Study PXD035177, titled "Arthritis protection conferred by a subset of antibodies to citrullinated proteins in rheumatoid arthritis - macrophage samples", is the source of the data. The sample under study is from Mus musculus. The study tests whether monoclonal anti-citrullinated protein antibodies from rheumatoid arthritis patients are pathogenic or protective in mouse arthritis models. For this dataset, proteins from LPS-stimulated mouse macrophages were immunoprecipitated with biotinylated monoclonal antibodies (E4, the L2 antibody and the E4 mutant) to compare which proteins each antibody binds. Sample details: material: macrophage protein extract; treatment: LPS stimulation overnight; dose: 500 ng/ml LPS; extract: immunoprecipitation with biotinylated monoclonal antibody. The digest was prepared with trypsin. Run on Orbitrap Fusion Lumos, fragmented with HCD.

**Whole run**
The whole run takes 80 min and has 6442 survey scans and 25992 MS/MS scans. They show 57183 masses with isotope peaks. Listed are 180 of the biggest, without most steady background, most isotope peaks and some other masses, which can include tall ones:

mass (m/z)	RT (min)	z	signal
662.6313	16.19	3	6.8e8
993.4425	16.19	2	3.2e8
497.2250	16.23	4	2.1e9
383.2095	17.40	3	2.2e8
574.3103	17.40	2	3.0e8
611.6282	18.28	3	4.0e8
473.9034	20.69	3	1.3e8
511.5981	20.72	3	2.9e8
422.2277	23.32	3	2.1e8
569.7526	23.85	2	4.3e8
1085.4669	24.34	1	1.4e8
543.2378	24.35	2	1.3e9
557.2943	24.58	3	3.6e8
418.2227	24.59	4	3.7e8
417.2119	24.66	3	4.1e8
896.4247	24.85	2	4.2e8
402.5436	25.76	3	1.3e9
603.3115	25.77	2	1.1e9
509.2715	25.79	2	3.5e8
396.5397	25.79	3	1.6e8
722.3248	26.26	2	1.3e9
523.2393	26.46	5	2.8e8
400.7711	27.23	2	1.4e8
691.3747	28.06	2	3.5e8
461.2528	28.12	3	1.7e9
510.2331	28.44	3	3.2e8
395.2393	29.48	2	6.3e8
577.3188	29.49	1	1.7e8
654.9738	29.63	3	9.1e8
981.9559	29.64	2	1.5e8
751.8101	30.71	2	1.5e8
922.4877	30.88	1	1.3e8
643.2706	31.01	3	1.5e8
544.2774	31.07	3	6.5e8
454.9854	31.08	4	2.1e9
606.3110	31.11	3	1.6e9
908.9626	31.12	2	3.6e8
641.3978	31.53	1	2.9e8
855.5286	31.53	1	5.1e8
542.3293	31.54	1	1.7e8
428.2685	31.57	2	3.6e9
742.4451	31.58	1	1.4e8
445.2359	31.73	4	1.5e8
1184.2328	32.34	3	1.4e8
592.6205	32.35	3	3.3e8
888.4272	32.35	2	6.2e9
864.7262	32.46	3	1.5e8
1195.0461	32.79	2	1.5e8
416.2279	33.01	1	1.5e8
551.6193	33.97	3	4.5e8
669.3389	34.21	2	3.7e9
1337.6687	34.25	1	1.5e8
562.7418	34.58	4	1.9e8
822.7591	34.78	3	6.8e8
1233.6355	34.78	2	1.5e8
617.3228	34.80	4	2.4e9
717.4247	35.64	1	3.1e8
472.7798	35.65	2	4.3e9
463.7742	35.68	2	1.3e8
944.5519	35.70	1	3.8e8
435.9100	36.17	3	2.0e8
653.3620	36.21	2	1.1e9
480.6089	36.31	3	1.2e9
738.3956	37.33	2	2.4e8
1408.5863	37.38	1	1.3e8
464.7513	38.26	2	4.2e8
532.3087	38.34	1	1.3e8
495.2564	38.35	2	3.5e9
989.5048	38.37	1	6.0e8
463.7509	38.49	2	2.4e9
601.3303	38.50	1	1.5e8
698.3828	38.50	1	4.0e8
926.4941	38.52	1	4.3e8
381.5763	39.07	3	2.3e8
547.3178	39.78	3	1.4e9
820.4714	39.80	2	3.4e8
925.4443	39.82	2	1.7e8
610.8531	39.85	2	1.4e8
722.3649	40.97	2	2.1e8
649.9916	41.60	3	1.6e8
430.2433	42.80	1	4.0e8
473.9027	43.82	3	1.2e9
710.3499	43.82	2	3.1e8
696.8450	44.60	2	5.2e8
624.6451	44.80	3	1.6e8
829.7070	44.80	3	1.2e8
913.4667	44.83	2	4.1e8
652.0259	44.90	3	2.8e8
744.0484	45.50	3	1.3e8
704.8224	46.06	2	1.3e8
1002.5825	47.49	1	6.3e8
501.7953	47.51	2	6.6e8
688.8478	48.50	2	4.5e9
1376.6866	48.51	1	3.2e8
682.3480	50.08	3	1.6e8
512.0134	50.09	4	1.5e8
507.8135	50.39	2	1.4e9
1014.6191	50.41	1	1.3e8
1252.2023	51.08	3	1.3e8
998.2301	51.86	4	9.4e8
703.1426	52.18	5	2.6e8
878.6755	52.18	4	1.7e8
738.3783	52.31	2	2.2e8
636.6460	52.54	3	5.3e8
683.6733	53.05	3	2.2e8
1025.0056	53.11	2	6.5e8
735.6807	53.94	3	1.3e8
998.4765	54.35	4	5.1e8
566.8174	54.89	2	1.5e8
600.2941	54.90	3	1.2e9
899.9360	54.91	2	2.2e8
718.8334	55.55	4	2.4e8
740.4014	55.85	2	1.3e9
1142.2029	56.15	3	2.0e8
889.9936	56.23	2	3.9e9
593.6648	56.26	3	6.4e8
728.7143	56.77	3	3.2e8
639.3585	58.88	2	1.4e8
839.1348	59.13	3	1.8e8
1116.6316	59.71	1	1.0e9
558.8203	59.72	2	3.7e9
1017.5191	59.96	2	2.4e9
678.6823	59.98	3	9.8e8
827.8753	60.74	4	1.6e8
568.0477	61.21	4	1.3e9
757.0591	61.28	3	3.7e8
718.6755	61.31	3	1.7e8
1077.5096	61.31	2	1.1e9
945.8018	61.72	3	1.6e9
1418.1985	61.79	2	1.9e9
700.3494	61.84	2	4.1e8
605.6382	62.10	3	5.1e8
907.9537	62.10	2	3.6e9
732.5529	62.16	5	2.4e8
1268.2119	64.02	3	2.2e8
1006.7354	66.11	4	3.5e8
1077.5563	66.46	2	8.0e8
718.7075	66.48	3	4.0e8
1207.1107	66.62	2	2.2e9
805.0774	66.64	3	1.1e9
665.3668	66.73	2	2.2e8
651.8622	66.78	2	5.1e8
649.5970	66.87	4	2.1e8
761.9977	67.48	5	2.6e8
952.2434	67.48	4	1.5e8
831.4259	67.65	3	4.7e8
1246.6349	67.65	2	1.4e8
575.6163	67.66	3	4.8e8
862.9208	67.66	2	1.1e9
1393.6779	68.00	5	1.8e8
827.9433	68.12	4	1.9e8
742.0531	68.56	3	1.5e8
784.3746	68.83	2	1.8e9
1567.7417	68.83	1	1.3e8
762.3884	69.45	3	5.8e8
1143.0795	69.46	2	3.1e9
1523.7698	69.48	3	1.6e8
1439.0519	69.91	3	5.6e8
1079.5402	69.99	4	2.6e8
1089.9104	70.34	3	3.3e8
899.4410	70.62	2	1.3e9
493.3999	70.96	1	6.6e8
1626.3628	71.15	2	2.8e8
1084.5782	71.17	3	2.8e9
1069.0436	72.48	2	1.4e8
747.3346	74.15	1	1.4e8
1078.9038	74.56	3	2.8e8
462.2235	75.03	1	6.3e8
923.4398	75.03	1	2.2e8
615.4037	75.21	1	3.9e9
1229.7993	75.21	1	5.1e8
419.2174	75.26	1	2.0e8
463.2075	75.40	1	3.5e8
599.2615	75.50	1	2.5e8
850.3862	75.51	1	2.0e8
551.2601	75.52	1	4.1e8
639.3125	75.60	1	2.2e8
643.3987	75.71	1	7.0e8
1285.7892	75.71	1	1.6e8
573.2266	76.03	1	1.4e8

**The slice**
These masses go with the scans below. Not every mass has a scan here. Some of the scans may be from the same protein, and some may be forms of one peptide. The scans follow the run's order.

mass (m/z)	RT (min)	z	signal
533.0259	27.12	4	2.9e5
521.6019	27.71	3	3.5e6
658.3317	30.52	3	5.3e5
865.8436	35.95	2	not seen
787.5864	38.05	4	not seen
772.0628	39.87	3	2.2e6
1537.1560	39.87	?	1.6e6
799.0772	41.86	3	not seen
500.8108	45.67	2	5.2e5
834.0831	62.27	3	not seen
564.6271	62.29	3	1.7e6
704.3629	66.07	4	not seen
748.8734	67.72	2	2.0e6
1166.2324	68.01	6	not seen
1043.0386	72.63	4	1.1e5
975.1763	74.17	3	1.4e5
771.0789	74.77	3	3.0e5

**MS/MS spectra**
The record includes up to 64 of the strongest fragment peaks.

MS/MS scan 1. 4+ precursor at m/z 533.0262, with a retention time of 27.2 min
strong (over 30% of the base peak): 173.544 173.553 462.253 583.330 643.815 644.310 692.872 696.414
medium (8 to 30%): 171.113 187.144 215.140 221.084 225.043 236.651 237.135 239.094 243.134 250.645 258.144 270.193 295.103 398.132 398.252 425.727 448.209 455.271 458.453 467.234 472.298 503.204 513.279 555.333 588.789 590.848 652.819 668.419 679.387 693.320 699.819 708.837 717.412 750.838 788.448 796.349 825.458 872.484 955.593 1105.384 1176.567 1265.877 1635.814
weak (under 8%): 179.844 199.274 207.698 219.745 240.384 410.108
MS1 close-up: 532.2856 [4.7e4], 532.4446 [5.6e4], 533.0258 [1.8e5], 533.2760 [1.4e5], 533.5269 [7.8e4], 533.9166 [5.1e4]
Peak annotations:
y6 717.412
y7 +A 788.448
y11 1176.567
y11^2 588.789
y12^2 +Q 652.819
b2 +RL 270.193
b3 +Q 398.252
b4 +G 455.271
b5 +Q 583.330
b6 +L 696.414
b7 +E 825.458
y2-H2O 258.144
y12-H2O^2 643.815
y12-NH3^2 644.310
b6-NH3 679.387
a5 555.333
a6 668.419
int(LE-CO) 215.140
int(LE) 243.134
Best candidate: RLQGQLEQGDDTAAEKLEK
Confidence: 99%
Other contenders: none found
From: ATP-binding cassette sub-family F member 1 (Abcf1, Q6P542)

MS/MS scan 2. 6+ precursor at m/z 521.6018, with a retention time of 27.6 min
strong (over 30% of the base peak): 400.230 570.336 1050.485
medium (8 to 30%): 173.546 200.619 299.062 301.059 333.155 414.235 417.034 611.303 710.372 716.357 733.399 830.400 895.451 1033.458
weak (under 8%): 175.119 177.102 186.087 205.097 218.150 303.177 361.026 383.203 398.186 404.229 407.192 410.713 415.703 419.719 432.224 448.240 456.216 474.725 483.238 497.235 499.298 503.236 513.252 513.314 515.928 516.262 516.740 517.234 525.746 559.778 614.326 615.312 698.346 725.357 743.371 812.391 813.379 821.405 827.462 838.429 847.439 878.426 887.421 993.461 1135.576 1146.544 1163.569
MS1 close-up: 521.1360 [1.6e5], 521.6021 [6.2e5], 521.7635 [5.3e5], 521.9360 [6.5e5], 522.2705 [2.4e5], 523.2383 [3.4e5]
Peak annotations: no ion series assigned
Best candidate: not identified

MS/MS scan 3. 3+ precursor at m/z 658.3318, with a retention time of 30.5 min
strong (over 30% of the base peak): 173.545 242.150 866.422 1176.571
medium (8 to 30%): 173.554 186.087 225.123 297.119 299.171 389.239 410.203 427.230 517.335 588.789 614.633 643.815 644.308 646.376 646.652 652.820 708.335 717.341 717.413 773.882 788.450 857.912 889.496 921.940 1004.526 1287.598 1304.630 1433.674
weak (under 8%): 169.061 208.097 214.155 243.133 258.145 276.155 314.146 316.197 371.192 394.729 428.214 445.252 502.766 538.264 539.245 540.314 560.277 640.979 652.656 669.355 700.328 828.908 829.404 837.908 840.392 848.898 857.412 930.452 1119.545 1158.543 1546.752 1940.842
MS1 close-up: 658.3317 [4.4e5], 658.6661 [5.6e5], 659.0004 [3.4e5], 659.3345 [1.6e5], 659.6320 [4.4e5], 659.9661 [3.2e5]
Against scan 1, the neutral mass is about 156.10 Da lighter. Shared peaks include that scan's y6, y7, y11, y11^2 and y12^2. Moved by the same mass: that scan's b3 to 242.150 (b2 here), b4 to 299.171 (b3 here), b5 to 427.230 (b4 here), b6 to 540.314 (b5 here), b7 to 669.355 (b6 here).
Peak annotations:
y2 +EK 276.155
y3 +L 389.239
y4 +K 517.335
y5 +E 646.376
y6 +A 717.413
y7 +A 788.450
y7^2 394.729
y8 +T 889.496
y8^2 445.252
y9 +D 1004.526
y9^2 502.766
y10 +D 1119.545
y10^2 560.277
y11 +G 1176.571
y11^2 588.789
y12 +Q 1304.630
y12^2 652.820
y13 +E 1433.674
y13^2 717.341
y14 +L 1546.752
y14^2 773.882
y15^2 +Q 837.908
y16^2 +G 866.422
y17^2 +Q 930.452
b2 +LQ 242.150
b3 +G 299.171
b4 +Q 427.230
b5 +L 540.314
b6 +E 669.355
y2-H2O 258.145
y12-NH3 1287.598
y12-H2O^2 643.815
y12-NH3^2 644.308
y13-H2O^2 708.335
y15-H2O^2 828.908
y15-NH3^2 829.404
y16-H2O^2 857.412
y16-NH3^2 857.912
y17-NH3^2 921.940
b2-NH3 225.123
b4-NH3 410.203
a2 214.155
p-NH3^3 652.656
int(QG) 186.087
int(LE) 243.133
int(QGQ) 314.146
int(QLE) 371.192
int(GQLE) 428.214
Best candidate: LQGQLEQGDDTAAEKLEK
Confidence: 99%
Other contenders: none found
From: ATP-binding cassette sub-family F member 1 (Abcf1, Q6P542)

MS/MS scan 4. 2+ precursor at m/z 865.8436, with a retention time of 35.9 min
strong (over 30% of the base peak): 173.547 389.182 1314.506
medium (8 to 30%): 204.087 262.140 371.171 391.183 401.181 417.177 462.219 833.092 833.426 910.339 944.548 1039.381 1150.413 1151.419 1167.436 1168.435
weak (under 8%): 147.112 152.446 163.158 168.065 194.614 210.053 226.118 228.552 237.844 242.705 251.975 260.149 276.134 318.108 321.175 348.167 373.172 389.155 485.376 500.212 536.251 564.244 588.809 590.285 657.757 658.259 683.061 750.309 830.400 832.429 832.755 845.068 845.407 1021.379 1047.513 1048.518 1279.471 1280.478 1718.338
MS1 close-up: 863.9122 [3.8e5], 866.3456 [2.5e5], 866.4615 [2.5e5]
Peak annotations: no ion series assigned
Best candidate: no peptide assigned

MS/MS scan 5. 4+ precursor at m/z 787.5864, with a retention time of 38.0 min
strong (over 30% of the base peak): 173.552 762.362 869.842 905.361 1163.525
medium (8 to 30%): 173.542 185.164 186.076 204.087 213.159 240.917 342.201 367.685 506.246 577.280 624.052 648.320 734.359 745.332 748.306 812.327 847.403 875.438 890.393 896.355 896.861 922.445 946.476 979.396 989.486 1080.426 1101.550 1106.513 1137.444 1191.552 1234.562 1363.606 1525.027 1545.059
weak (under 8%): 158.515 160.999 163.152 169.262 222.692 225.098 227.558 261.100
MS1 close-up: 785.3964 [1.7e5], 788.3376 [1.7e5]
Peak annotations:
y4 506.246
y5 +A 577.280
y6 +A 648.320
y7 +N 762.362
y8 +I 875.438
y9 +N 989.486
y11 +SD 1191.552
b2 +HS 225.098
b14^2 812.327
b15^2 +D 869.842
b16^2 +A 905.361
y7-NH3 745.332
b16-H2O^2 896.355
b16-H2O^2 iso1 896.861
Best candidate: HSLEGNPRDEEDDEDAFSDNINAATEEK
Confidence: 90%
Other contenders: none found
From: Cationic amino acid transporter 2 (Slc7a2, P18581)

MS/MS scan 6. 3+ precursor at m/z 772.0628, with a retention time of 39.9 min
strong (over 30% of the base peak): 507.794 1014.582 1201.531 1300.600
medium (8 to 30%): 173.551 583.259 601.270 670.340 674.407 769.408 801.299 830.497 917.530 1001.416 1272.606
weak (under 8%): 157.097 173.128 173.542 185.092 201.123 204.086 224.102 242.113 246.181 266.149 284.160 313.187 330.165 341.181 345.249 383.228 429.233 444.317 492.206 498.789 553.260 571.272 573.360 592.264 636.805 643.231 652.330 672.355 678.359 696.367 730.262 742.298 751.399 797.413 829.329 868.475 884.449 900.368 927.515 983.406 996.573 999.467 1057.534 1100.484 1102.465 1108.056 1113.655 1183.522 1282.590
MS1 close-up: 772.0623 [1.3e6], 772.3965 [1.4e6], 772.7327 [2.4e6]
Peak annotations: no ion series assigned
Best candidate: unknown

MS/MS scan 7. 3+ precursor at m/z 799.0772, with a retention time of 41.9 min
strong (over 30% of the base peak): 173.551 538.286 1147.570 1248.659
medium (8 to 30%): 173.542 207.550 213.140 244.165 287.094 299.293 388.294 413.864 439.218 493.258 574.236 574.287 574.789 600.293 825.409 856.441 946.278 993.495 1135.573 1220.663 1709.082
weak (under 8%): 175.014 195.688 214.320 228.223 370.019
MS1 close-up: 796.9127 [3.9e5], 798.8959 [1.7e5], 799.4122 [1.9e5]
Peak annotations:
y5 600.293
y7 +PQ 825.409
y9 +PA 993.495
y11 +PG 1147.570
y11^2 574.287
b11 1135.573
b12 +L 1248.659
a12 1220.663
y11^2 iso1 574.789
Best candidate: LSRPSYGSISSLPGPAPQPAPC[Carbamidomethyl]R
Confidence: 60%
Other contenders: none found
From: Natural resistance-associated macrophage protein 1 (Slc11a1, P41251), if the peptide is right

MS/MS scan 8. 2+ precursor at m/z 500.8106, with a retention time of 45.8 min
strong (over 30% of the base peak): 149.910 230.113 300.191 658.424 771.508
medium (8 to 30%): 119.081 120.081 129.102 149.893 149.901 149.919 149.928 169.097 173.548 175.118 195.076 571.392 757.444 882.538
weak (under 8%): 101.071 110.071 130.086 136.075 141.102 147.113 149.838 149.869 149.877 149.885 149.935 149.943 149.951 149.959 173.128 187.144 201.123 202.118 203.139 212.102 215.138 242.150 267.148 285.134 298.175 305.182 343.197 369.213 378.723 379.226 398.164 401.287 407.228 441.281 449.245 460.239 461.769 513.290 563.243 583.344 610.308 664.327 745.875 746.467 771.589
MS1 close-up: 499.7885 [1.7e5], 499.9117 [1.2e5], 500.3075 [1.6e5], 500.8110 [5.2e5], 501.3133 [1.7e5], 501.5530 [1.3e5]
Peak annotations:
y1 +R 175.118
y3 +LL 401.287
y5 +AV 571.392
y6 +S 658.424
y7 +L 771.508
b2 +TQ 230.113
b3 +L 343.197
y8-NH3 882.538
y8-H2O^2 441.281
b2-H2O 212.102
a2 202.118
immonium Q 101.071
Best candidate: TQLSAVLLR
Confidence: 99%
Other contenders: none found
From: Intercellular adhesion molecule 1 (Icam1, P13597)

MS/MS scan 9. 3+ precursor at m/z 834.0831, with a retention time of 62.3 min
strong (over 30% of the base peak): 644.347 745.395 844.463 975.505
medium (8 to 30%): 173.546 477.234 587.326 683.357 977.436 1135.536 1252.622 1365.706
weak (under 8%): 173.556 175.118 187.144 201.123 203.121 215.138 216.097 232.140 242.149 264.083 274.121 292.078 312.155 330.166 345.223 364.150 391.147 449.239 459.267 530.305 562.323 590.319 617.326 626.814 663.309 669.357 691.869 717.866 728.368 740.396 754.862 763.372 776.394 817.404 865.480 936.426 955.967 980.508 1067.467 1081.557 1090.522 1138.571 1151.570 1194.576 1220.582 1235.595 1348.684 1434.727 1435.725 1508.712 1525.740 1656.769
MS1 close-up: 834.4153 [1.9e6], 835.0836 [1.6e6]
Peak annotations:
y1 +R 175.118
y2 +G 232.140
y3 +L 345.223
y4 +N 459.267
y5 +A 530.305
y6 +G 587.326
y7 +G 644.347
y8 +T 745.395
y9 +V 844.463
y10 +M 975.505
y11 +C[Carbamidomethyl] 1135.536
y18^2 955.967
b2 +IT 215.138
b3 +D 330.166
b4 +F 477.234
b5 +I 590.319
b7 +KF 865.480
b8 +D 980.508
b9 +T 1081.557
b10 +G 1138.571
b11 +N 1252.622
b11^2 626.814
b12 +L 1365.706
b12^2 683.357
b13 +C[Carbamidomethyl] 1525.740
b13^2 763.372
b14 +M 1656.769
y8-NH3 728.368
b3-H2O 312.155
b11-NH3 1235.595
b12-NH3 1348.684
b13-NH3 1508.712
b13-NH3^2 754.862
a2 187.144
a4 449.239
a5 562.323
int(VT) 201.123
int(TGG) 216.097
int(C[Carbamidomethyl]M-CO) 264.083
int(LC[Carbamidomethyl]) 274.121
int(C[Carbamidomethyl]M) 292.078
int(TDF) 364.150
int(C[Carbamidomethyl]MV) 391.147
Best candidate: ITDFIKFDTGNLC[Carbamidomethyl]MVTGGANLGR
Confidence: 99%
Other contenders: none found
From: Small ribosomal subunit protein eS4 (Rps4x, P62702)

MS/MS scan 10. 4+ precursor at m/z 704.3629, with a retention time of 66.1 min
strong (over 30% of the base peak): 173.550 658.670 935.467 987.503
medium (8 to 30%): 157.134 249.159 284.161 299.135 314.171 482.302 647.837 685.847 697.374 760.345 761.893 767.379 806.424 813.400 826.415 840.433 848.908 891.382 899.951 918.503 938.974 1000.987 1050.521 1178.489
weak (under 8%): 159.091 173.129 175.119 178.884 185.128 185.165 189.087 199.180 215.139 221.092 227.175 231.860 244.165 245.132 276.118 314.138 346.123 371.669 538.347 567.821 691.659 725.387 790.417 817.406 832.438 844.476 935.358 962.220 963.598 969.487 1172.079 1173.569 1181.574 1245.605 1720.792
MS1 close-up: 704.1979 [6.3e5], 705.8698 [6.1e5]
Peak annotations:
y1 +R 175.119
y4 +LIH 538.347
y9^2 567.821
y10^2 +C[Carbamidomethyl] 647.837
y11^2 +V 697.374
y12^2 +E 761.893
y13^2 +E 826.415
y14^2 +F 899.951
y15^2 +A 935.467
y16^2 +M 1000.987
y17^2 +V 1050.521
y20^2 +GSV 1172.079
b2 +ST 189.087
y13-H2O^2 817.406
b3-H2O 284.161
Best candidate: STLVAGSVVMAFEEVC[Carbamidomethyl]PDRIDLIHR
Confidence: 99%
Other contenders: none found
From: AP-3 complex subunit beta-1 (Ap3b1, Q9Z1T1)

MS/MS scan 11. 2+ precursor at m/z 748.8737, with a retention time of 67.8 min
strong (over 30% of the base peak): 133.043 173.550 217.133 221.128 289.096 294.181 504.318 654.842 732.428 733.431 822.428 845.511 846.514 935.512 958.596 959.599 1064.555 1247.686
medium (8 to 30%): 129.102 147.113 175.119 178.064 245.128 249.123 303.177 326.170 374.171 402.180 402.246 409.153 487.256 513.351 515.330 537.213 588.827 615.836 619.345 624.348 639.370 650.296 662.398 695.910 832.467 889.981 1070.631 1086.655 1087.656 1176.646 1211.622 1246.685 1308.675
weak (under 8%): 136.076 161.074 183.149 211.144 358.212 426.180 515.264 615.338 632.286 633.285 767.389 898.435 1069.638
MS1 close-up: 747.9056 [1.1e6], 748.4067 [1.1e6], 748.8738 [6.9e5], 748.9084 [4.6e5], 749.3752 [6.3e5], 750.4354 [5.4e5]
Peak annotations:
y1 +R 175.119
y2 +Q 303.177
y3 +V 402.246
y4 +L 515.330
y5 +F 662.398
y6 +C[Carbamidomethyl] 822.428
y7 +L 935.512
y8 +E 1064.555
y9 +F 1211.622
y10 +P 1308.675
y10^2 654.842
a2 161.074
int(PFE) 374.171
int(PFEL) 487.256
immonium C(cam) 133.043
Best candidate: GMPFELC[Carbamidomethyl]FLVQR
Confidence: 99%
Other contenders: none found
From: Galectin-9 (Lgals9, O08573)
Probable second peptide in the scan: TFC[Carbamidomethyl]QLILDPIFK [z=2] - y1 147.113, b2 249.123, y2 294.181, b3 409.153, y4 504.318, b4 537.213, y5 619.345, b5 650.296, y6 732.428, y7 845.511, y8 958.596, y9 1086.655, y10 1246.685

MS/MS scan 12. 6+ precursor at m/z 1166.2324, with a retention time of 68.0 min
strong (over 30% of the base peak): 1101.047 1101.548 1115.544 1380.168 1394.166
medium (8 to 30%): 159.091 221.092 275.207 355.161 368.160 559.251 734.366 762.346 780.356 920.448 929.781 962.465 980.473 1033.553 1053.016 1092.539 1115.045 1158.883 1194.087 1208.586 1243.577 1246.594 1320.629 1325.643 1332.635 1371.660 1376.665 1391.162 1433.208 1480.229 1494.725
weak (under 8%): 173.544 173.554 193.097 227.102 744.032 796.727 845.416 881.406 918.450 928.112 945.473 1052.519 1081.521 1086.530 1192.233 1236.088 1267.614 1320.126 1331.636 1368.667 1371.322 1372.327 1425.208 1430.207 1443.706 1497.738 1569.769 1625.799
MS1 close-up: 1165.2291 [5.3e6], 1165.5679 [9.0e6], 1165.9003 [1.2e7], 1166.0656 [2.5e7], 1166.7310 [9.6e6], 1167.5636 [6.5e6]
Peak annotations: no ion series assigned
Best candidate: not identified

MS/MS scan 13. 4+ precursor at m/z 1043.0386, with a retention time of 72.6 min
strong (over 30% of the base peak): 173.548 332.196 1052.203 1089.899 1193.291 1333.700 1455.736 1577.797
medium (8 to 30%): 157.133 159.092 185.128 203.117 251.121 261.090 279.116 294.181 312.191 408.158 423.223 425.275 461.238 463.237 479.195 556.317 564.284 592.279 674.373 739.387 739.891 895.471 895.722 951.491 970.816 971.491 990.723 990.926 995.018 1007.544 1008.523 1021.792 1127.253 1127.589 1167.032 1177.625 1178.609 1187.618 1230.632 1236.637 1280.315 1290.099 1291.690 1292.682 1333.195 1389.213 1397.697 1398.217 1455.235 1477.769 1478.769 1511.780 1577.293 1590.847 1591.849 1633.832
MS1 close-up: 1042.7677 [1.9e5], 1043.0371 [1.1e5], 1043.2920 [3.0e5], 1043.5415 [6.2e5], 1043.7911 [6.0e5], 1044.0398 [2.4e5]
Peak annotations:
y5 674.373
y9 1178.609
y10 +L 1291.690
y11 +W 1477.769
y11^2 739.387
y12 +I 1590.847
y22^2 1333.195
y24^2 +DE 1455.235
y25^2 +L 1511.780
y26^2 +M 1577.293
y27^2 +L 1633.832
y28^3 +L 1127.253
y30^3 +PT 1193.291
b2 +AL 185.128
b3 +F 332.196
b4 +M 463.237
b5 +E 592.279
y23-NH3^2 1389.213
a2 157.133
a5 564.284
int(PTL-H2O) 294.181
int(PTL) 312.191
int(FME) 408.158
int(PTLL) 425.275
int(PTLLM) 556.317
immonium W 159.092
y11^2 iso1 739.891
y28^3 iso1 1127.589
y10 iso1 1292.682
y22^2 iso1 1333.700
y11 iso1 1478.769
y26^2 iso1 1577.797
y12 iso1 1591.849
Best candidate: ALFMEPTLLMLDEPTNHLDLNAVIWLNNYLQGWRK
Confidence: 90%
Other contenders: none found
From: ATP-binding cassette sub-family F member 1 (Abcf1, Q6P542)

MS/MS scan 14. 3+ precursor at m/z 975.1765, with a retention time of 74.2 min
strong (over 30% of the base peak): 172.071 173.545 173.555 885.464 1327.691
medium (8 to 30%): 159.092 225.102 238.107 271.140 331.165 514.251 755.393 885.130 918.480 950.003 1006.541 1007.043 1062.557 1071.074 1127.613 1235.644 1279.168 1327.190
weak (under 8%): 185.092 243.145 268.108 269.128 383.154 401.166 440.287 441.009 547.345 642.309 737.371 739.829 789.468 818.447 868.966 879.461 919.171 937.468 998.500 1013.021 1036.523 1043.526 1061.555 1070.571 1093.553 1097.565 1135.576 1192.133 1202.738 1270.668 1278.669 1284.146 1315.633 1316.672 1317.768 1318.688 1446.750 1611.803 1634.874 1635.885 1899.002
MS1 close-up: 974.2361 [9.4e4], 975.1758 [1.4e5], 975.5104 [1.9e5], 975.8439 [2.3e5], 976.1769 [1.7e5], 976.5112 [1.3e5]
Peak annotations:
y5 547.345
y7 +EL 789.468
y11 1202.738
y12 +D 1317.768
y14 +WM 1634.874
y16 +YT 1899.002
y16^2 950.003
y17^2 +I 1006.541
y18^2 +Q 1070.571
y22^2 1278.669
y23^2 +P 1327.190
y23^3 885.130
b2 +GN 172.071
b3 +V 271.140
y18-H2O^2 1061.555
y23-NH3^2 1318.688
a3 243.145
int(PSSE) 401.166
int(PSSEL) 514.251
int(PSSELQ) 642.309
immonium W 159.092
y17^2 iso1 1007.043
y18^2 iso1 1071.074
y22^2 iso1 1279.168
y14 iso1 1635.885
Best candidate: GNVPSSELQIYTWMDATLKELTSLVK
Confidence: 90%
Other contenders: none found
From: Histone deacetylase complex subunit SAP18 (Sap18, O55128)

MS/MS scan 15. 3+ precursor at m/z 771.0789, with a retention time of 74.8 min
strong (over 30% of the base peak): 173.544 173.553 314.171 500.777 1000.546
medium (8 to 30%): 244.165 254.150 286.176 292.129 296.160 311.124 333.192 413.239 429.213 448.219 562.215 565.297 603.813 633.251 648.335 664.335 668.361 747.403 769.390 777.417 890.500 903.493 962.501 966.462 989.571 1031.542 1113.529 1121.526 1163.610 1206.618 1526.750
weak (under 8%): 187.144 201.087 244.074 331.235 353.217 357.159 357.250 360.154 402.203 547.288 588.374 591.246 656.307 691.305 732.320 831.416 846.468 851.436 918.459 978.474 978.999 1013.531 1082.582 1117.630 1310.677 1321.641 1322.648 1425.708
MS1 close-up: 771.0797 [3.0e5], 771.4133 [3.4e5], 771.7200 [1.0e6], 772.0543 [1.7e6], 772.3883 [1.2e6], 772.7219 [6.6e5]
Peak annotations:
y3 +ALK 331.235
y6 +DSM 664.335
y7 +I 777.417
y8 +L 890.500
y9 +V 989.571
y10 +Q 1117.630
b8 918.459
b9 +L 1031.542
y19-H2O^2 1082.582
b9-H2O 1013.531
Best candidate: EVKDVAEFLYQVLIDSMALK
Confidence: 90%
Other contenders: none found
From: Signal recognition particle receptor subunit beta (Srprb, P47758)

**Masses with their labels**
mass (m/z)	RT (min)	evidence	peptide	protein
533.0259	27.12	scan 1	RLQGQLEQGDDTAAEKLEK	Abcf1
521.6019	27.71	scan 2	unknown	-
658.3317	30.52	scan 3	LQGQLEQGDDTAAEKLEK	Abcf1
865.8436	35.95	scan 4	unknown	-
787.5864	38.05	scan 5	HSLEGNPRDEEDDEDAFSDNINAATEEK	Slc7a2
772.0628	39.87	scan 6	unknown	-
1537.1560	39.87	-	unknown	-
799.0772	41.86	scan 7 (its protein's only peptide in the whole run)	LSRPSYGSISSLPGPAPQPAPC[Carbamidomethyl]R (uncertain)	Slc11a1, if the peptide is right (rests on one peptide)
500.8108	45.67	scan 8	TQLSAVLLR	Icam1
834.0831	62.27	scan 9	ITDFIKFDTGNLC[Carbamidomethyl]MVTGGANLGR	Rps4x
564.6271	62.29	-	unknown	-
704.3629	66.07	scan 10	STLVAGSVVMAFEEVC[Carbamidomethyl]PDRIDLIHR	Ap3b1
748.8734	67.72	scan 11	GMPFELC[Carbamidomethyl]FLVQR	Lgals9
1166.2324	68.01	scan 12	unknown	-
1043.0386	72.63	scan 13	ALFMEPTLLMLDEPTNHLDLNAVIWLNNYLQGWRK	Abcf1
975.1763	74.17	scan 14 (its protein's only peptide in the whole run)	GNVPSSELQIYTWMDATLKELTSLVK	Sap18 (rests on one peptide)
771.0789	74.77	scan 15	EVKDVAEFLYQVLIDSMALK	Srprb

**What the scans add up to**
- Scans 1, 3 and 13: 3 peptides of ATP-binding cassette sub-family F member 1 (Abcf1, Q6P542). These scans cover residues 388-406 and 457-491 of its 837 residues.